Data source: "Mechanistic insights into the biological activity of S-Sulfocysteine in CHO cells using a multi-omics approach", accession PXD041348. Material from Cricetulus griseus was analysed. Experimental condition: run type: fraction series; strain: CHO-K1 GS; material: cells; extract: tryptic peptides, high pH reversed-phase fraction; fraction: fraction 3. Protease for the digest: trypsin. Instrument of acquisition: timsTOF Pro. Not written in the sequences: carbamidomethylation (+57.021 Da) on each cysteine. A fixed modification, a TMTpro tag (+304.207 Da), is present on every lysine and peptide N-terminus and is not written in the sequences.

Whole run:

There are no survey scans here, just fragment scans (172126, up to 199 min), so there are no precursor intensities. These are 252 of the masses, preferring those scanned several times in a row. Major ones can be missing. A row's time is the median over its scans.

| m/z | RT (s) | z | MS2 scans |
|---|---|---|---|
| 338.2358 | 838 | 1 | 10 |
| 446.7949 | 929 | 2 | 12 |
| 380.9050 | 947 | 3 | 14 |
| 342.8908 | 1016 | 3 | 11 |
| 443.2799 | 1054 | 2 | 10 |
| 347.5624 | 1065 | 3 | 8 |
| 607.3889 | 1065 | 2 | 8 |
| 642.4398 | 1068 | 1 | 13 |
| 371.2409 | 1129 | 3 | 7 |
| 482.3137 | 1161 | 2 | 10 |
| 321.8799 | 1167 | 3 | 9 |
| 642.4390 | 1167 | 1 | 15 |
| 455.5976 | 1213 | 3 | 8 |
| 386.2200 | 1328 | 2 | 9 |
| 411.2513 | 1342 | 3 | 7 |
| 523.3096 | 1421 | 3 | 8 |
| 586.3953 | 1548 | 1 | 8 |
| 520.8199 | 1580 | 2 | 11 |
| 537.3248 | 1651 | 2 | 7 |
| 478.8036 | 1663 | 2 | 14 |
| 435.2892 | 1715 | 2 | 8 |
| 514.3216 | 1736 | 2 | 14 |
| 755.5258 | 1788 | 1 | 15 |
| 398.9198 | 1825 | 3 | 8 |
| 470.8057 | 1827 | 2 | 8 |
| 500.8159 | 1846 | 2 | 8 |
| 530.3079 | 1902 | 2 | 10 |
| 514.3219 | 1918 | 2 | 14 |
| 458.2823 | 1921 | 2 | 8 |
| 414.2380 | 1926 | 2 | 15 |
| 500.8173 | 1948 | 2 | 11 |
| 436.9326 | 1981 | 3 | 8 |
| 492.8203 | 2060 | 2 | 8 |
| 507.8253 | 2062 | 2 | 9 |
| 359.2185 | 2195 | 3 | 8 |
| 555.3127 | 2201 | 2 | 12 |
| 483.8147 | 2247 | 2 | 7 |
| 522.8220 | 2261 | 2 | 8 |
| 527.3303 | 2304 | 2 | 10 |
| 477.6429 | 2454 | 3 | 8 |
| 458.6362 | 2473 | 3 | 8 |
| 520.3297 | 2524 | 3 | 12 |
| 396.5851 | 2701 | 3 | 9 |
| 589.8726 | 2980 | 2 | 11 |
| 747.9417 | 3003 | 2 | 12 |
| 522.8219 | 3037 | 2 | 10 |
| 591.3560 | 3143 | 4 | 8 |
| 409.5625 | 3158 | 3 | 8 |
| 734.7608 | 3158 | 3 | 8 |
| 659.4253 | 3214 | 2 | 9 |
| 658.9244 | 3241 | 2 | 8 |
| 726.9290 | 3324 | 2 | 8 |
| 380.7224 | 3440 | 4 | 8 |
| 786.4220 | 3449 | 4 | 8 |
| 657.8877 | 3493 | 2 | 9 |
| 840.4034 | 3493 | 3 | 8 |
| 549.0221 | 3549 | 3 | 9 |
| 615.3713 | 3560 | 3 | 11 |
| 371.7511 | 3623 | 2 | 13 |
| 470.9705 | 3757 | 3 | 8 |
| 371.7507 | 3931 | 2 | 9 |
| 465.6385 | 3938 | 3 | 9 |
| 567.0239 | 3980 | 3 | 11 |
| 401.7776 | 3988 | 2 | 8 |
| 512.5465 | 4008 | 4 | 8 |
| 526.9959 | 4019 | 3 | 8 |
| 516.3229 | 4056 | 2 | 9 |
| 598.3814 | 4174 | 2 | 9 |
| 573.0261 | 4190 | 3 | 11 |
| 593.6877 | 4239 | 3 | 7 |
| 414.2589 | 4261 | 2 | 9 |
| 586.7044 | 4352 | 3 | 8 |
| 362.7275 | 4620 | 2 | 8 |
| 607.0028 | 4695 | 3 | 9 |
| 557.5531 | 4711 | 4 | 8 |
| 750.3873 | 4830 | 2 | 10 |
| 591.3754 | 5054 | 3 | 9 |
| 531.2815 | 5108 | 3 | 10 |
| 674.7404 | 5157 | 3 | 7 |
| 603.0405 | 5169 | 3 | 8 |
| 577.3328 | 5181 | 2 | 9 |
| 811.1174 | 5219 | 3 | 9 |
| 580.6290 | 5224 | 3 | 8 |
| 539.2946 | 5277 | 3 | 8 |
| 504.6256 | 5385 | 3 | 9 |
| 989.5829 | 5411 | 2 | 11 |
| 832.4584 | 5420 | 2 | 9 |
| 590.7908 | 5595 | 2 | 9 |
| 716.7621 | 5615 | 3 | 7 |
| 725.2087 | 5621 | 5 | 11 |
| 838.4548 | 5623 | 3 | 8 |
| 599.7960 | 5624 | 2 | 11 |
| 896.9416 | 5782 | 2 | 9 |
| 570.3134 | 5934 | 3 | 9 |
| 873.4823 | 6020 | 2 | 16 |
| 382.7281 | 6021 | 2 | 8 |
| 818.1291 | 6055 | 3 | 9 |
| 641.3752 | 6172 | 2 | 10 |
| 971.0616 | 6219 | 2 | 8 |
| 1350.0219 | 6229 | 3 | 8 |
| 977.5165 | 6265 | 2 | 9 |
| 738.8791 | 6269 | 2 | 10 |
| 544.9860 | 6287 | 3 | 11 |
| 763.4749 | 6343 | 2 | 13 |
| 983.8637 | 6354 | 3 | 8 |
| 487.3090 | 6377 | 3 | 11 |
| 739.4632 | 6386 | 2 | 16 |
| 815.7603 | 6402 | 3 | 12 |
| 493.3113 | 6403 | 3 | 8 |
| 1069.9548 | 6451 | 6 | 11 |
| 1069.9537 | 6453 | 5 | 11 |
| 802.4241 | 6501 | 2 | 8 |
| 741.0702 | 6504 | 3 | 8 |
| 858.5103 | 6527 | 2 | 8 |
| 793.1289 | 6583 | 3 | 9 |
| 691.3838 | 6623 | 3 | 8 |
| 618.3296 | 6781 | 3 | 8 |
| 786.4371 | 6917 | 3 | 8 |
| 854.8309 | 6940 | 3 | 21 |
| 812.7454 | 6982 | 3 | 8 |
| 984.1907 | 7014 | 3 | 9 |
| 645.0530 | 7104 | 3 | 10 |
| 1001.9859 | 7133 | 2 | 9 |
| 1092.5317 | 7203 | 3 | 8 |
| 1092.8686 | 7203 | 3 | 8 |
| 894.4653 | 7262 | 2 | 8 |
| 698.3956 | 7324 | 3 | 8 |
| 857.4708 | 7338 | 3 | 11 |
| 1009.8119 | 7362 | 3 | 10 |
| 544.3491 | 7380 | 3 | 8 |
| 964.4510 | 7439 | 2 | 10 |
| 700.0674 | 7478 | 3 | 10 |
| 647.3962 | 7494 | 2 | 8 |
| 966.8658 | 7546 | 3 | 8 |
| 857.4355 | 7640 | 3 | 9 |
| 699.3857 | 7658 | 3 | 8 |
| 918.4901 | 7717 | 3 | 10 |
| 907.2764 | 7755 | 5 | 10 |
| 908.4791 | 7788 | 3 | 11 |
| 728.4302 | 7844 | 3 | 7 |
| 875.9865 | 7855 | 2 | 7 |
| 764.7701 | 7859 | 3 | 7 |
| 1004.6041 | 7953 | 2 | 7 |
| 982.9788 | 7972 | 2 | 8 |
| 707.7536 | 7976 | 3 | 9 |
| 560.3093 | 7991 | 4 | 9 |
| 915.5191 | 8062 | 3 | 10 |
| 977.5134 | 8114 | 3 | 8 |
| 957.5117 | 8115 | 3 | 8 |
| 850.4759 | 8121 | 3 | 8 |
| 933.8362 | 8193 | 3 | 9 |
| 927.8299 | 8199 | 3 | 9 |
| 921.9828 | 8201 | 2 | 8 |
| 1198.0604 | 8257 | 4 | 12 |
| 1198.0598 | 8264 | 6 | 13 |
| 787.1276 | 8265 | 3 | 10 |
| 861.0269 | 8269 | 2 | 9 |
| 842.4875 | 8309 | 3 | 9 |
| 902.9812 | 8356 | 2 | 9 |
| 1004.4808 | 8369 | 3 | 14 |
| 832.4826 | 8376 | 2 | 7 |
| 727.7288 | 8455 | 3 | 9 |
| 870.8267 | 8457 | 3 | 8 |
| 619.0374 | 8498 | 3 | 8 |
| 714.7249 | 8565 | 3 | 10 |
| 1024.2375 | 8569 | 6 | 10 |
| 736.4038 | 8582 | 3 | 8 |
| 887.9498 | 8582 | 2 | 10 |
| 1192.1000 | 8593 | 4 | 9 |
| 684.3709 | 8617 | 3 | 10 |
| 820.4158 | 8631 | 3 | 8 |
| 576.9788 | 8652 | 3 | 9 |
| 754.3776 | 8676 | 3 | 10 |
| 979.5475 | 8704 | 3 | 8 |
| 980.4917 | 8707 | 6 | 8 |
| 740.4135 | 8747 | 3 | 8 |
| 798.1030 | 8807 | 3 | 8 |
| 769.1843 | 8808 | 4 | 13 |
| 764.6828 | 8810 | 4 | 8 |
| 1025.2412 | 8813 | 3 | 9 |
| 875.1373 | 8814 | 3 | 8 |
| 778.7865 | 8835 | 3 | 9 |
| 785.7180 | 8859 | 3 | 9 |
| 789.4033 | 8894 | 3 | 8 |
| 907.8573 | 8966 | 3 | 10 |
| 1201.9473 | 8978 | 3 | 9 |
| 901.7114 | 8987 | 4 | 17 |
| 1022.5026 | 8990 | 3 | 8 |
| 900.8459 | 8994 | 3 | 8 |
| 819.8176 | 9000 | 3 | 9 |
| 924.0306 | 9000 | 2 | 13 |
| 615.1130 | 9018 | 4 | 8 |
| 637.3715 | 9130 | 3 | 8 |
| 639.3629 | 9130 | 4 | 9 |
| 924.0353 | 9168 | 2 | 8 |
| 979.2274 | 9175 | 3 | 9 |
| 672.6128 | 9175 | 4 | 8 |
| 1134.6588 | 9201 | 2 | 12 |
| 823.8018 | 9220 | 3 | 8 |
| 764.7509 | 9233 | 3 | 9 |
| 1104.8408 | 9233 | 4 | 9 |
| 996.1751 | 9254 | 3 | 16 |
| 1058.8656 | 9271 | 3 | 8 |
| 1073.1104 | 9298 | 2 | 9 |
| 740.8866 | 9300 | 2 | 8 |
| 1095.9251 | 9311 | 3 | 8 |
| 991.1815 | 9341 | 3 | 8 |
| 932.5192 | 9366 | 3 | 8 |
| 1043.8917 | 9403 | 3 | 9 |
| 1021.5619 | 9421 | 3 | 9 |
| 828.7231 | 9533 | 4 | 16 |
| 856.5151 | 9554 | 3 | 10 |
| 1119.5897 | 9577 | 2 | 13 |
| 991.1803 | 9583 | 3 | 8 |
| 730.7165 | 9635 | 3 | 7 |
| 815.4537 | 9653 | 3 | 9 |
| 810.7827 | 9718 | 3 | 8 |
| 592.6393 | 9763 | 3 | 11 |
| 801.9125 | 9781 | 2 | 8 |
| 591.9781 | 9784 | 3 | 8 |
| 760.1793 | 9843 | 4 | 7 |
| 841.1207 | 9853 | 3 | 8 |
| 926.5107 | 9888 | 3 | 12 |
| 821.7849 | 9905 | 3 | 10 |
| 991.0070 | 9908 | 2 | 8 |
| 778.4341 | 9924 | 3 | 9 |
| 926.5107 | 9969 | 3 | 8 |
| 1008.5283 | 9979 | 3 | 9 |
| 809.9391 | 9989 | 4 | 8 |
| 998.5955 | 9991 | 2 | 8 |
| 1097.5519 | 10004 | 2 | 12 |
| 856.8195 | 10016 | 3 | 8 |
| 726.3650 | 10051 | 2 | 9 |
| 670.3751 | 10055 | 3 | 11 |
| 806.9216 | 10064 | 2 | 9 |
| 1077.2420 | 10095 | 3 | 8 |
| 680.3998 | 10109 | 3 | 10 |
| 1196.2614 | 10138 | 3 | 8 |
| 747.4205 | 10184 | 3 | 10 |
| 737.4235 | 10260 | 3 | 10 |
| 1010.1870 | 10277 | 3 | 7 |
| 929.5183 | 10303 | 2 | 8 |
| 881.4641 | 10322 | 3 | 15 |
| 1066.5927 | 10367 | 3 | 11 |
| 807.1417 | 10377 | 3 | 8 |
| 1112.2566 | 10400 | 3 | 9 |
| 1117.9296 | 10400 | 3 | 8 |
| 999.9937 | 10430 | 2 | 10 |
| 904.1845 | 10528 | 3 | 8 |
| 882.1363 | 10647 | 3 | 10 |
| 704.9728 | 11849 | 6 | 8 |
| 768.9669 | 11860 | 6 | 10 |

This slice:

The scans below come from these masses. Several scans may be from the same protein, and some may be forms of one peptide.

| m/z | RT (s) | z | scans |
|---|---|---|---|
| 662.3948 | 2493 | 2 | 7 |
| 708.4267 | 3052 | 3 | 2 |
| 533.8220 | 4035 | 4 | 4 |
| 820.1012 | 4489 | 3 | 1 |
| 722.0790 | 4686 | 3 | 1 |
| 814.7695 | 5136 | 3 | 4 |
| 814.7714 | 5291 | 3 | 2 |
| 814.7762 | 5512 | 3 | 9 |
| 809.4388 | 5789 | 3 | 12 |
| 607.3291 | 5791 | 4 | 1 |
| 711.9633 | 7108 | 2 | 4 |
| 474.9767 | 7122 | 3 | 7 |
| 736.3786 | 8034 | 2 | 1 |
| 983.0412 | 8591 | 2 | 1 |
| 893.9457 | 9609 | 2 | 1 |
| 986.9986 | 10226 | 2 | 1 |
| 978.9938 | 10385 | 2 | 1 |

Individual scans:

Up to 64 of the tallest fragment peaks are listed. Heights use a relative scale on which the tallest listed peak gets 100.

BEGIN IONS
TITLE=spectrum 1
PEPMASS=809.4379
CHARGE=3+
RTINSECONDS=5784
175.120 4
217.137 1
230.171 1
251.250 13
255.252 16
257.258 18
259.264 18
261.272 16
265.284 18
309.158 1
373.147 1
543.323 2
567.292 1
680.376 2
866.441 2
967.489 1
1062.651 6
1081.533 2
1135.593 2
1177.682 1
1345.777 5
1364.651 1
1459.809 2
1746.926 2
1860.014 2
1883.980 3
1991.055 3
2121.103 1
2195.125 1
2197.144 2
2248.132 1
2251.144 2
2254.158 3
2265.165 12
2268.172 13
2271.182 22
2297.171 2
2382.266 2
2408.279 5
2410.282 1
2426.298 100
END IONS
Fragment assignments: 175.120 is y1 | 543.323 is y5 | 1062.651 is y7 | 1177.682 is y8 | 1345.777 is y10 | 1459.809 is y11 | 1746.926 is y14 | 1860.014 is y15 | 1991.055 is y16 | 567.292 is b2 | 680.376 is b3 | 866.441 is b5 | 967.489 is b6 | 1081.533 is b7 | 1364.651 is b10 | 1883.980 is b12 | 2121.103 is b15-H2O | 2426.298 is prec
Possible peptides:
  MMLGETNPADSKPGTIR - 90%
Protein: Nucleoside diphosphate kinase (LOC100765627, G3HBD3)

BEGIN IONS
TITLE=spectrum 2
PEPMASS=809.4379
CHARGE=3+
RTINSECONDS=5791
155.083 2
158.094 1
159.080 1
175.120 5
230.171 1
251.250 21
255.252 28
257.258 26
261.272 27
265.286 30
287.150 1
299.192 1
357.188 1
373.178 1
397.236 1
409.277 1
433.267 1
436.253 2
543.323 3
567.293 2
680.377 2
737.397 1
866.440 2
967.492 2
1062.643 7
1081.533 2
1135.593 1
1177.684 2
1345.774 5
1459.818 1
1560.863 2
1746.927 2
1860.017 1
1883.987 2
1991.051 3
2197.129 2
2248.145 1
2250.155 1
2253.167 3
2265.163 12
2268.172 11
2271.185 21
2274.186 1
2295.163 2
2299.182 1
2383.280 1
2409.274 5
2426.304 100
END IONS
Same precursor as scan 1 and at about the same time. Shared peaks include scan 1's y1, y5, y8, y10, y11, y14, y15 and y16.
Fragment assignments: 175.120 is y1 | 543.323 is y5 | 1177.684 is y8 | 1345.774 is y10 | 1459.818 is y11 | 1560.863 is y12 | 1746.927 is y14 | 1860.017 is y15 | 1991.051 is y16 | 436.253 is b1 | 567.293 is b2 | 680.377 is b3 | 737.397 is b4 | 866.440 is b5 | 967.492 is b6 | 1081.533 is b7 | 1883.987 is b12 | 158.094 is y1-NH3 | 2426.304 is prec
Possible peptides:
  MMLGETNPADSKPGTIR - 90%
Protein: Nucleoside diphosphate kinase (LOC100765627, G3HBD3)

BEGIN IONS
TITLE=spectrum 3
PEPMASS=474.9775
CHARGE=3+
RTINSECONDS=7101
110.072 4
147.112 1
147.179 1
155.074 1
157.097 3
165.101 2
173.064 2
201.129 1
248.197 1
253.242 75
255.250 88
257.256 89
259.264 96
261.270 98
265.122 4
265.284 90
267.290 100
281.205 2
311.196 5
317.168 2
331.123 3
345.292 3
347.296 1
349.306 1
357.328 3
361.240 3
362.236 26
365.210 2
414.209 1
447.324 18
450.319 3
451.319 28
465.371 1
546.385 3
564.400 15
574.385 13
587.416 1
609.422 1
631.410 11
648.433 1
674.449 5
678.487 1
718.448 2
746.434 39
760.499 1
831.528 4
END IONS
Fragment assignments: 451.319 is y1 | 564.400 is y2 | 362.236 is b1 | 574.385 is b3 | 631.410 is b4 | 746.434 is b5 | 831.528 is y5-H2O | 447.324 is a2 | 546.385 is a3
Possible peptides:
  GLVGDIIK - 99%
Protein: Nucleoside diphosphate kinase (LOC100765627, G3HBD3)

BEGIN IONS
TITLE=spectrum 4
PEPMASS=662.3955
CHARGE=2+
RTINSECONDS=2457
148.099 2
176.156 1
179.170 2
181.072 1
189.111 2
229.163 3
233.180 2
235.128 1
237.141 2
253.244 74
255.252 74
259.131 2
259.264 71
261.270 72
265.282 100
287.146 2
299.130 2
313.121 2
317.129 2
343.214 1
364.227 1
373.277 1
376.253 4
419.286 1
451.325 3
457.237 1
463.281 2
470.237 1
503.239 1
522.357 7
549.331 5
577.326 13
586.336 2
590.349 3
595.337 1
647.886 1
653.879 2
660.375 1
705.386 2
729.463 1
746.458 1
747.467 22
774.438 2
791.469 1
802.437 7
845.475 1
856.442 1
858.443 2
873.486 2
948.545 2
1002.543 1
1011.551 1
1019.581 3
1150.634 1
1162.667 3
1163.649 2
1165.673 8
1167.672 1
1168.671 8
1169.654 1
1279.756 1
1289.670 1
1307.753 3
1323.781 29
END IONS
Fragment assignments: 451.325 is y1 | 522.357 is y2 | 747.467 is y4 | 948.545 is y6 | 376.253 is b1 | 463.281 is b2 | 577.326 is b3 | 802.437 is b5 | 729.463 is y4-H2O | 856.442 is b6-NH3 | 549.331 is a3 | 774.438 is a5 | 653.879 is prec-NH3++ | 1323.781 is prec
Possible peptides:
  ASNPQAK - 50%
  something unlisted - 50%

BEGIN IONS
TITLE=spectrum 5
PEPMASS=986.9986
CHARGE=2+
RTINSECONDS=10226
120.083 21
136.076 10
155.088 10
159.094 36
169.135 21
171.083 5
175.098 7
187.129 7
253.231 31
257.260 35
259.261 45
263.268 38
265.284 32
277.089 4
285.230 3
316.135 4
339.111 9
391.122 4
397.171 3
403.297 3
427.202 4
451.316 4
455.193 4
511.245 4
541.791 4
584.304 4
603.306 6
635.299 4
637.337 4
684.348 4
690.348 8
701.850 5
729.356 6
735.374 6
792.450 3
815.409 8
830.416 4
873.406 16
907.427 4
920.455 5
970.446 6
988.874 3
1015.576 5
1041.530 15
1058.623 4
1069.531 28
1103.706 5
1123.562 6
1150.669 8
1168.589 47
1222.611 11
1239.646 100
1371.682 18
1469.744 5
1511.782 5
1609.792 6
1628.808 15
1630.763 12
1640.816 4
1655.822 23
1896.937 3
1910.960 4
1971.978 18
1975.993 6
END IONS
Fragment assignments: 603.306 is y5 | 729.356 is b3 | 873.406 is b5 | 970.446 is b6 | 1069.531 is b7 | 1168.589 is b8 | 1239.646 is b9 | 1469.744 is b11 | 1655.822 is b12 | 1222.611 is b9-NH3 | 1041.530 is a7 | 136.076 is Y immonium | 159.094 is W immonium
Possible peptides:
  YM(ox)NSGPVVAMVWEGL - 99%
Protein: Nucleoside diphosphate kinase (LOC100765627, G3HBD3)

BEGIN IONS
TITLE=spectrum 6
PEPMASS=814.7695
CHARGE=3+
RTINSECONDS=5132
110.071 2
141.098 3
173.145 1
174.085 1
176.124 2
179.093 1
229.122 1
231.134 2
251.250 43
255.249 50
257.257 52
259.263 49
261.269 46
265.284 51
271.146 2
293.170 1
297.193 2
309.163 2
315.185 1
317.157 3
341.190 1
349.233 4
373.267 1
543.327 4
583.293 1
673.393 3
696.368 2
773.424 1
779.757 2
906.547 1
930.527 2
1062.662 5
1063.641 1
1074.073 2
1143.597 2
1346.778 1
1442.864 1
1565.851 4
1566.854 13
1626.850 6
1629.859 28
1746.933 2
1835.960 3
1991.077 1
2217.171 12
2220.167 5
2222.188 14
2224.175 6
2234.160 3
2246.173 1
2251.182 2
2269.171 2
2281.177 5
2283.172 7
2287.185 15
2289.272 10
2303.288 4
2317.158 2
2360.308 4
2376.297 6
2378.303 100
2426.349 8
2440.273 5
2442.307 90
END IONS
Against scan 1, this peptide measures about 15.99 Da heavier. Shared peaks include that scan's y5, y7, y14 and y16. Moved by the same mass: scan 1's b2 to 583.293.
Fragment assignments: 543.327 is y5 | 1062.662 is y7 | 673.393 is y10++ | 1746.933 is y14 | 1991.077 is y16 | 583.293 is b2 | 2251.182 is b16-NH3 | 2442.307 is prec
Possible peptides:
  M(ox)MLGETNPADSKPGTIR - 80%
  MM(ox)LGETNPADSKPGTIR - 10%
Protein: Nucleoside diphosphate kinase (LOC100765627, G3HBD3)

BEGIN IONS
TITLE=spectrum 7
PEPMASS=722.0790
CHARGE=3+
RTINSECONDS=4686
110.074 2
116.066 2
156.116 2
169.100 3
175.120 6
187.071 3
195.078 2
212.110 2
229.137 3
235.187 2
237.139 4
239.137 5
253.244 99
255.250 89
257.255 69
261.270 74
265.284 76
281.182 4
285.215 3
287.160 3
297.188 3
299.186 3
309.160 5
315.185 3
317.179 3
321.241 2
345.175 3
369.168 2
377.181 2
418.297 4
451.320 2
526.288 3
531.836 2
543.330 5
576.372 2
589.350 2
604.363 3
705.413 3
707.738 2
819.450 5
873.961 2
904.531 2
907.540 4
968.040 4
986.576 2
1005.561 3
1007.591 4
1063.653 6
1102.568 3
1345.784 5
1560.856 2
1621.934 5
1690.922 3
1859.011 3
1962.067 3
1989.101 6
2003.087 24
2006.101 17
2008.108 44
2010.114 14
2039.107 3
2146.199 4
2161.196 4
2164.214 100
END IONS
Relative to scan 1, this peptide measures about 262.08 Da lighter. The peaks in common include scan 1's y1, y5 and y10. Shifted by that mass: that scan's b3 to 418.297 (b1 here), b5 to 604.363 (b3 here), b6 to 705.413 (b4 here), b7 to 819.450 (b5 here), b10 to 1102.568 (b8 here).
Fragment assignments: 175.120 is y1 | 543.330 is y5 | 531.836 is y7++ | 589.350 is y8++ | 1345.784 is y10 | 1560.856 is y12 | 873.961 is y14++ | 418.297 is b1 | 604.363 is b3 | 705.413 is b4 | 819.450 is b5 | 1102.568 is b8 | 1621.934 is b10 | 526.288 is y5-NH3 | 1859.011 is b13-H2O | 576.372 is a3
Possible peptides:
  LGETNPADSKPGTIR - 85%
  something unlisted - 15%
Protein: Nucleoside diphosphate kinase (LOC100765627, G3HBD3)

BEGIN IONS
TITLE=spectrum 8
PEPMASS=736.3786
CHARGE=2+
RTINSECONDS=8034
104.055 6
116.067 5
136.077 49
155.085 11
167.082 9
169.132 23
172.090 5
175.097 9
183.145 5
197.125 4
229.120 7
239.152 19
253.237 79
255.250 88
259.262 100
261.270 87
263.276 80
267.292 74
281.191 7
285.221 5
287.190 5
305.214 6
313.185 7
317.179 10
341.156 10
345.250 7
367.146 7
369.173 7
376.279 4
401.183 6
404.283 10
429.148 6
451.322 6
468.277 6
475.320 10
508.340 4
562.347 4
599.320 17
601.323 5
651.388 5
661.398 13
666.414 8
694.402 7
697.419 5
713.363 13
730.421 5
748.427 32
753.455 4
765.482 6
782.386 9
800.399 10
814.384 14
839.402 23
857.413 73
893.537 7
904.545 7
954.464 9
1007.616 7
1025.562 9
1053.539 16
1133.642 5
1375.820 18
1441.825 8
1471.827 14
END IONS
Fragment assignments: 468.277 is b1 | 599.320 is b2 | 713.363 is b3 | 800.399 is b4 | 857.413 is b5 | 954.464 is b6 | 1053.539 is b7 | 782.386 is b4-H2O | 839.402 is b5-H2O | 104.055 is M immonium | 136.077 is Y immonium | 305.214 is whole tag
Possible peptides:
  YMNSGPVVAMV - 99%
Protein: Nucleoside diphosphate kinase (LOC100765627, G3HBD3)

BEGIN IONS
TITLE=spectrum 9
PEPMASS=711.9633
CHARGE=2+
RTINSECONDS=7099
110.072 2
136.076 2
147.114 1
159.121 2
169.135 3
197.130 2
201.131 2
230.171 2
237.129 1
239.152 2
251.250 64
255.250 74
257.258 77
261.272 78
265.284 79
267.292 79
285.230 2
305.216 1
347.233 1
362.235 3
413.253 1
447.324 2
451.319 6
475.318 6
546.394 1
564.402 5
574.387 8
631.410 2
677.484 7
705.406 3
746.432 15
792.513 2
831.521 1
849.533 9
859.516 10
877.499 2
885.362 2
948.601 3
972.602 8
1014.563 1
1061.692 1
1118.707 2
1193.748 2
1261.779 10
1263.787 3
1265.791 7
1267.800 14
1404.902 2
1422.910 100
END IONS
The same neutral mass as scan 3, in a different charge state and at about the same time. The peaks in common include that scan's b1, b3, b4, b5, y1 and y2.
Fragment assignments: 451.319 is y1 | 564.402 is y2 | 677.484 is y3 | 792.513 is y4 | 849.533 is y5 | 948.601 is y6 | 1061.692 is y7 | 362.235 is b1 | 475.318 is b2 | 574.387 is b3 | 631.410 is b4 | 746.432 is b5 | 859.516 is b6 | 972.602 is b7 | 831.521 is y5-H2O | 447.324 is a2 | 546.394 is a3 | 1422.910 is prec | 305.216 is whole tag
Possible peptides:
  GLVGDIIK - 90%
Protein: Nucleoside diphosphate kinase (LOC100765627, G3HBD3)

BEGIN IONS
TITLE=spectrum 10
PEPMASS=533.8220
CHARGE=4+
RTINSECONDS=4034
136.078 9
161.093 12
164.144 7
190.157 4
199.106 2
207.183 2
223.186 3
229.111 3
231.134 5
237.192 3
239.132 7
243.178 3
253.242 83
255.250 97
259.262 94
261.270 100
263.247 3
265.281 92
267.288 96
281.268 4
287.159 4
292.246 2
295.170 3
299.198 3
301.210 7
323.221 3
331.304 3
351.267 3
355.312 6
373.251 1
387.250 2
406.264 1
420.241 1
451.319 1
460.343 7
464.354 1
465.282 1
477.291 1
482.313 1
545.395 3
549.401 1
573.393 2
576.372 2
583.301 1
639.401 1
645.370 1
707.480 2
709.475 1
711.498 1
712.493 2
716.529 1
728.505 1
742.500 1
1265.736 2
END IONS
Fragment assignments: none
Possible peptides: unidentified

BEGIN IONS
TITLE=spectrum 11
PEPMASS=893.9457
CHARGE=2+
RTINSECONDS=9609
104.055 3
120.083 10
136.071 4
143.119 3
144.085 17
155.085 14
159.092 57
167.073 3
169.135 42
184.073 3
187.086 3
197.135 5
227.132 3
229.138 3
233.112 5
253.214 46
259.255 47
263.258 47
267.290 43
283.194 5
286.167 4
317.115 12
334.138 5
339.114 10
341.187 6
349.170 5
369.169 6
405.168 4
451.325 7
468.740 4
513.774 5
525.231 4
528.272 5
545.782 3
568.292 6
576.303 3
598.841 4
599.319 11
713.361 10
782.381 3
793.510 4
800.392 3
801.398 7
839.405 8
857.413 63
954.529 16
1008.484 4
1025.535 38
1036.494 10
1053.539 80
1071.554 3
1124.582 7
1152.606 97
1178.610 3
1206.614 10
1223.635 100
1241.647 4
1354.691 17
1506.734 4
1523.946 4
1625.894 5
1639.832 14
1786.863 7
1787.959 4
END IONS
Against scan 8, this peptide measures about 315.13 Da heavier. Shared peaks include that scan's b2, b3, b4, b5 and b7.
Fragment assignments: 334.138 is y2 | 599.319 is b2 | 713.361 is b3 | 800.392 is b4 | 857.413 is b5 | 1053.539 is b7 | 1152.606 is b8 | 1223.635 is b9 | 1354.691 is b10 | 1639.832 is b12 | 782.381 is b4-H2O | 839.405 is b5-H2O | 1206.614 is b9-NH3 | 1025.535 is a7 | 104.055 is M immonium | 159.092 is W immonium
Possible peptides:
  YMNSGPVVAMVWE - 99%
Protein: Nucleoside diphosphate kinase (LOC100765627, G3HBD3)

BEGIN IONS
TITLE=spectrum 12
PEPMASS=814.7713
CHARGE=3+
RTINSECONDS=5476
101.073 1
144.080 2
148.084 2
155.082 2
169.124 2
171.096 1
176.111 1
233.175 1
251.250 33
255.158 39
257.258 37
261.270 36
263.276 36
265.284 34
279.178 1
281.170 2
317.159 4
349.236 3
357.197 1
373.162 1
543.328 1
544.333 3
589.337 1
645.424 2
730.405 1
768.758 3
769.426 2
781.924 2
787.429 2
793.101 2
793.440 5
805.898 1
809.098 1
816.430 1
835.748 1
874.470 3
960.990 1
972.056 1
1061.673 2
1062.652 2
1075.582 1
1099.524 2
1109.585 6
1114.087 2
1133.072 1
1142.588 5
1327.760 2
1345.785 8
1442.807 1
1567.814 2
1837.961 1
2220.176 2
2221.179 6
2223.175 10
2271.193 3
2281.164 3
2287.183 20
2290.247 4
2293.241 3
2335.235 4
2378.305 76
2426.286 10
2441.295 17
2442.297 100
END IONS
Relative to scan 1, this peptide measures about 16.00 Da heavier. Shared peaks include scan 1's y5, y7 and y10.
Fragment assignments: 543.328 is y5 | 1062.652 is y7 | 589.337 is y8++ | 1345.785 is y10 | 730.405 is y11++ | 1327.760 is y10-H2O | 1442.807 is y11-NH3 | 809.098 is prec-NH3+++
Possible peptides:
  M(ox)MLGETNPADSKPGTIR - 70%
  MM(ox)LGETNPADSKPGTIR - 20%
Protein: Nucleoside diphosphate kinase (LOC100765627, G3HBD3)

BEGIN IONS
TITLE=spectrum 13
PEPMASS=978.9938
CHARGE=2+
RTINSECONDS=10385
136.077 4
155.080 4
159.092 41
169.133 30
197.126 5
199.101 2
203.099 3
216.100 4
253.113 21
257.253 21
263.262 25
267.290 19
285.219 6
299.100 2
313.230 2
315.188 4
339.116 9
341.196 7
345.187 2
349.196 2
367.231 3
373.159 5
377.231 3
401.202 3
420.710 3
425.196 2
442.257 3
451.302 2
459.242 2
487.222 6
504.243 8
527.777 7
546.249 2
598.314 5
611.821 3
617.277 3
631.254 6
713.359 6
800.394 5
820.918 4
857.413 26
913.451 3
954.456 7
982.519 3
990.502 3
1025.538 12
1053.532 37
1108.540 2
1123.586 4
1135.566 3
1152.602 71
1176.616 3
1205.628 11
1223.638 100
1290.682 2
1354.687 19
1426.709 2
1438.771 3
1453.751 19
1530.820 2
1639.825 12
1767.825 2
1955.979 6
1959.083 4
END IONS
Relative to scan 5, this peptide measures about 16.01 Da lighter. Shifted by that mass: that scan's b3 to 713.359, b5 to 857.413, b6 to 954.456, b7 to 1053.532, b8 to 1152.602.
Fragment assignments: 504.243 is y4 | 713.359 is b3 | 800.394 is b4 | 857.413 is b5 | 954.456 is b6 | 1053.532 is b7 | 1152.602 is b8 | 1223.638 is b9 | 1354.687 is b10 | 1453.751 is b11 | 1639.825 is b12 | 1135.566 is b8-NH3 | 1205.628 is b9-H2O | 1025.538 is a7 | 155.080 is int GP | 169.133 is int PV-CO | 197.126 is int PV | 367.231 is int PVVA | 136.077 is Y immonium | 159.092 is W immonium
Possible peptides:
  YMNSGPVVAMVWEGL - 99%
Protein: Nucleoside diphosphate kinase (LOC100765627, G3HBD3)

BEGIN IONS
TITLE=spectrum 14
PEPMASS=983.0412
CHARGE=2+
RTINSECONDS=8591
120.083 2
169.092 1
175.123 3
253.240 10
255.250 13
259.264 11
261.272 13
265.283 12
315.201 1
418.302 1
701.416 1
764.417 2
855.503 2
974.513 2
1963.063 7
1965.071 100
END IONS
Fragment assignments: 855.503 is y8 | 418.302 is b1 | 701.416 is b4 | 974.513 is prec-NH3++ | 1965.071 is prec | 120.083 is F immonium
Possible peptides:
  LGPEFFDQPAVTLAR - 60%
  something unlisted - 40%
Protein: DNA-3-methyladenine glycosylase (Mpg, G3IA45), if the peptide is right

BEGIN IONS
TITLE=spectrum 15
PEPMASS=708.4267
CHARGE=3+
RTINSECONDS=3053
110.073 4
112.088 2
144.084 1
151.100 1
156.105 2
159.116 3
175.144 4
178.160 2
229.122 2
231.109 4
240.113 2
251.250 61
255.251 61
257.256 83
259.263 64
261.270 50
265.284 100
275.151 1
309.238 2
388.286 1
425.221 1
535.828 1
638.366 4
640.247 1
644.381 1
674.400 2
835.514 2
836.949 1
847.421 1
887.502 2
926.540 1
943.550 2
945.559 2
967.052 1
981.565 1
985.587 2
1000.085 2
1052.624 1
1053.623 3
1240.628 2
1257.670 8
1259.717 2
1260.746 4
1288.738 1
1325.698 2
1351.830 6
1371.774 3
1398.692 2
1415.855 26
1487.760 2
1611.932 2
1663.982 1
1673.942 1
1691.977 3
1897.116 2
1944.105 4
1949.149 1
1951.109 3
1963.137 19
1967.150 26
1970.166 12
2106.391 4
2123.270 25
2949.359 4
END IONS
Fragment assignments: none
Possible peptides: none found

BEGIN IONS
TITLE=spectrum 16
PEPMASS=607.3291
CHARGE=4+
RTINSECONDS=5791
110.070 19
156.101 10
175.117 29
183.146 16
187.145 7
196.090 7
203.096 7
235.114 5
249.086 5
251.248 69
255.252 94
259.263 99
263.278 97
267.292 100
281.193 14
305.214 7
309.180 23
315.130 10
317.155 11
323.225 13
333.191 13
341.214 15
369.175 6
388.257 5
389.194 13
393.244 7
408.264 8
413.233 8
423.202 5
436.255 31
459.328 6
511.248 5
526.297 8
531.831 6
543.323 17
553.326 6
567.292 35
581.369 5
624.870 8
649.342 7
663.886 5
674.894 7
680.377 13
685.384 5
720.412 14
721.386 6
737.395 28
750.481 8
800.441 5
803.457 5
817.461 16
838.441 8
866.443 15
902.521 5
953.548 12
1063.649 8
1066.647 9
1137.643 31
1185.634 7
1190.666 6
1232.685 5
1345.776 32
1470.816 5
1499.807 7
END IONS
Same neutral mass as scan 1, at another charge and at about the same time. The peaks in common include scan 1's b2, b3, b5, y1, y5 and y10.
Fragment assignments: 175.117 is y1 | 543.323 is y5 | 531.831 is y7++ | 624.870 is y9++ | 1345.776 is y10 | 436.255 is b1 | 567.292 is b2 | 680.377 is b3 | 737.395 is b4 | 866.443 is b5 | 526.297 is y5-NH3 | 408.264 is a1 | 838.441 is a5 | 803.457 is int PADSK | 305.214 is whole tag
Possible peptides:
  MMLGETNPADSKPGTIR - 99%
Protein: Nucleoside diphosphate kinase (LOC100765627, G3HBD3)

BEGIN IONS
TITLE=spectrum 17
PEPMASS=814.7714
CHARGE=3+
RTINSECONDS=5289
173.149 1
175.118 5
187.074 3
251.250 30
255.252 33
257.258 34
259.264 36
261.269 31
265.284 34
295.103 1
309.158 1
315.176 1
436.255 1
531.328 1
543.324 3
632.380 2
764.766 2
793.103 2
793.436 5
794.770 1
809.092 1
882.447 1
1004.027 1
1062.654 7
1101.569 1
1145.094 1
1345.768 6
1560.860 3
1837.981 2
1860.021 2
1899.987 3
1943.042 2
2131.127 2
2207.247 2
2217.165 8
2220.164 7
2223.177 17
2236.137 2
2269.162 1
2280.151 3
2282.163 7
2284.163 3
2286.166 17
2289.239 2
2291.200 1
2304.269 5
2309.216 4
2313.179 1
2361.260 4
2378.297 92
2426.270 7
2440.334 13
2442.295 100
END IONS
Compared with scan 1, the neutral mass is about 16.00 Da heavier. Recurring here: that scan's y1, y5, y7, y10 and y15. Moved by the same mass: that scan's b5 to 882.447, b12 to 1899.987.
Fragment assignments: 175.118 is y1 | 543.324 is y5 | 1062.654 is y7 | 1345.768 is y10 | 1560.860 is y12 | 1860.021 is y15 | 1004.027 is y16++ | 436.255 is b1 | 882.447 is b5 | 1899.987 is b12 | 1943.042 is y16-CH4SO | 793.436 is prec-CH4SO+++ | 809.092 is prec-NH3+++ | 2442.295 is prec
Possible peptides:
  MM(ox)LGETNPADSKPGTIR - 90%
Protein: Nucleoside diphosphate kinase (LOC100765627, G3HBD3)

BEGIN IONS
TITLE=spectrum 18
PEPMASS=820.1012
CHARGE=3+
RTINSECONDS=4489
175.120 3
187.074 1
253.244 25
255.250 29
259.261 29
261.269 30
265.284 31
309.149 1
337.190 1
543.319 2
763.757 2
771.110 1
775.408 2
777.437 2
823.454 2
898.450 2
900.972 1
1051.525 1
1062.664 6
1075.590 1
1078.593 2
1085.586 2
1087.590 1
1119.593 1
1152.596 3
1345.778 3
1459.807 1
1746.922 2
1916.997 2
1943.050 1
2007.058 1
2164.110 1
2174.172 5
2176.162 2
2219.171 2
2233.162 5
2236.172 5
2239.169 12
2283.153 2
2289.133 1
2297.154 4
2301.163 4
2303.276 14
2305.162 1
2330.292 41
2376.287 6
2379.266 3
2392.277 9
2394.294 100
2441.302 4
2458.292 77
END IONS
Against scan 17, this peptide measures about 15.99 Da heavier. The peaks in common include scan 17's y1, y5, y7 and y10. Moved by the same mass: scan 17's b5 to 898.450.
Fragment assignments: 175.120 is y1 | 543.319 is y5 | 1062.664 is y7 | 1345.778 is y10 | 1459.807 is y11 | 1746.922 is y14 | 2007.058 is y16 | 898.450 is b5 | 1943.050 is y16-CH4SO | 2458.292 is prec
Possible peptides:
  M(ox)M(ox)LGETNPADSKPGTIR - 90%
Protein: Nucleoside diphosphate kinase (LOC100765627, G3HBD3)

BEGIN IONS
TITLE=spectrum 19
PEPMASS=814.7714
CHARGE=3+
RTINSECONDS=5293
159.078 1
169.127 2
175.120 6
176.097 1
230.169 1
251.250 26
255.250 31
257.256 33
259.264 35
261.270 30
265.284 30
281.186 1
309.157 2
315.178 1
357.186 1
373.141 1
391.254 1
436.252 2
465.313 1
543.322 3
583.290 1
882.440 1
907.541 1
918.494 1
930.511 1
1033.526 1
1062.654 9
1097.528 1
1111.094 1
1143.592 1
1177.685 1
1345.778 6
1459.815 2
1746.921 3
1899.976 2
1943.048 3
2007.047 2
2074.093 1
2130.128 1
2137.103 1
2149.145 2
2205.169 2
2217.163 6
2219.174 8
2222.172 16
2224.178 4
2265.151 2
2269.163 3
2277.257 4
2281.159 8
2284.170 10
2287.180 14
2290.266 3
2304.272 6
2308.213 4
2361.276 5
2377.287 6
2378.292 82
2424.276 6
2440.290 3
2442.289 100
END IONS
The same precursor as scan 17 and at about the same time. The peaks in common include that scan's b1, b5, b12, y1, y5, y7 and y10.
Fragment assignments: 175.120 is y1 | 543.322 is y5 | 1062.654 is y7 | 1177.685 is y8 | 1345.778 is y10 | 1459.815 is y11 | 1746.921 is y14 | 930.511 is y15++ | 2007.047 is y16 | 436.252 is b1 | 583.290 is b2 | 882.440 is b5 | 1097.528 is b7 | 1899.976 is b12 | 1943.048 is y16-CH4SO | 1033.526 is b7-CH4SO | 2137.103 is b15-H2O | 2442.289 is prec
Possible peptides:
  MM(ox)LGETNPADSKPGTIR - 85%
  M(ox)MLGETNPADSKPGTIR - 5%
Protein: Nucleoside diphosphate kinase (LOC100765627, G3HBD3)

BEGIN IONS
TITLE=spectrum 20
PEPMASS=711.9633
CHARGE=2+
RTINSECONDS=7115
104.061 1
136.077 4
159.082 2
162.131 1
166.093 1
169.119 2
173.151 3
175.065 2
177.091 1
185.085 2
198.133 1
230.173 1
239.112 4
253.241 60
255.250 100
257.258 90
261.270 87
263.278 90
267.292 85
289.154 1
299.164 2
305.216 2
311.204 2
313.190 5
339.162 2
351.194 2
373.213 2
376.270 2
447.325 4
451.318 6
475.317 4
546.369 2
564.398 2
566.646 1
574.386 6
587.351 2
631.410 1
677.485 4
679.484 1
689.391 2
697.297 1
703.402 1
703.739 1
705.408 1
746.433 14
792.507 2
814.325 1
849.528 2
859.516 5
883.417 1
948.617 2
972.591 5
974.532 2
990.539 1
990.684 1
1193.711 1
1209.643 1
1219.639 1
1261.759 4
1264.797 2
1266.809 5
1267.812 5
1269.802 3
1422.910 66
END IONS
Same precursor as scan 9 and at about the same time. Recurring here: scan 9's b6, b7, y1, y2, y3, y4, y5 and y6.
Fragment assignments: 451.318 is y1 | 564.398 is y2 | 677.485 is y3 | 792.507 is y4 | 849.528 is y5 | 948.617 is y6 | 475.317 is b2 | 574.386 is b3 | 631.410 is b4 | 746.433 is b5 | 859.516 is b6 | 972.591 is b7 | 447.325 is a2 | 1422.910 is prec
Possible peptides:
  GLVGDIIK - 90%
Protein: Nucleoside diphosphate kinase (LOC100765627, G3HBD3)

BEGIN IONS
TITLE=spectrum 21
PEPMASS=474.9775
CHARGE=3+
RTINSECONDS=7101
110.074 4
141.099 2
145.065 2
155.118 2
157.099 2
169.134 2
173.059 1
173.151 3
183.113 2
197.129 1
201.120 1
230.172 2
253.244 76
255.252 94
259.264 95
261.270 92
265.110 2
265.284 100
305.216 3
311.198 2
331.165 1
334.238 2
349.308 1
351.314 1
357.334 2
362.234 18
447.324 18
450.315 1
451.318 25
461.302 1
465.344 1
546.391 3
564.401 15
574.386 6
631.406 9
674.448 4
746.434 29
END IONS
Same precursor as scan 3 and at about the same time. Recurring here: scan 3's b1, b3, b4, b5, y1 and y2.
Fragment assignments: 451.318 is y1 | 564.401 is y2 | 362.234 is b1 | 574.386 is b3 | 631.406 is b4 | 746.434 is b5 | 334.238 is a1 | 447.324 is a2 | 546.391 is a3
Possible peptides:
  GLVGDIIK - 99%
Protein: Nucleoside diphosphate kinase (LOC100765627, G3HBD3)

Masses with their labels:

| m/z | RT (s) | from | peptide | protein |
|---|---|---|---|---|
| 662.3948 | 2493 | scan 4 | ASNPQAK (uncertain) | - |
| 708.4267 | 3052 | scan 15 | unknown | - |
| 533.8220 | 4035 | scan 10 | unknown | - |
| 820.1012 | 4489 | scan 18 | M(ox)M(ox)LGETNPADSKPGTIR | Nucleoside diphosphate kinase (G3HBD3) |
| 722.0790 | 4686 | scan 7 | LGETNPADSKPGTIR | Nucleoside diphosphate kinase (G3HBD3) |
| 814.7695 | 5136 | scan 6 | M(ox)MLGETNPADSKPGTIR (site uncertain) | Nucleoside diphosphate kinase (G3HBD3) |
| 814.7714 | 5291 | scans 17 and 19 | MM(ox)LGETNPADSKPGTIR | Nucleoside diphosphate kinase (G3HBD3) |
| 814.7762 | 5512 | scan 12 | M(ox)MLGETNPADSKPGTIR (site uncertain) | Nucleoside diphosphate kinase (G3HBD3) |
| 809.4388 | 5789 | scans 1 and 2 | MMLGETNPADSKPGTIR | Nucleoside diphosphate kinase (G3HBD3) |
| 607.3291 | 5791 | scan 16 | MMLGETNPADSKPGTIR | Nucleoside diphosphate kinase (G3HBD3) |
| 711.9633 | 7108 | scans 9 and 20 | GLVGDIIK | Nucleoside diphosphate kinase (G3HBD3) |
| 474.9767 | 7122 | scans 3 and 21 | GLVGDIIK | Nucleoside diphosphate kinase (G3HBD3) |
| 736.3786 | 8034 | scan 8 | YMNSGPVVAMV | Nucleoside diphosphate kinase (G3HBD3) |
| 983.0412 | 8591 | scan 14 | LGPEFFDQPAVTLAR (uncertain) | Mpg, if the peptide is right |
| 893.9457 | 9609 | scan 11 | YMNSGPVVAMVWE | Nucleoside diphosphate kinase (G3HBD3) |
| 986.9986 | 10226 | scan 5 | YM(ox)NSGPVVAMVWEGL | Nucleoside diphosphate kinase (G3HBD3) |
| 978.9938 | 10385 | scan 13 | YMNSGPVVAMVWEGL | Nucleoside diphosphate kinase (G3HBD3) |

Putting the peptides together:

- Scans 1, 2, 3, 5, 6, 7, 8, 9, 11, 12, 13, 16, 17, 18, 19, 20 and 21: 6 peptides of Nucleoside diphosphate kinase (LOC100765627, G3HBD3). These scans cover residues 19-26, 67-81 and 89-105 of its 152 residues.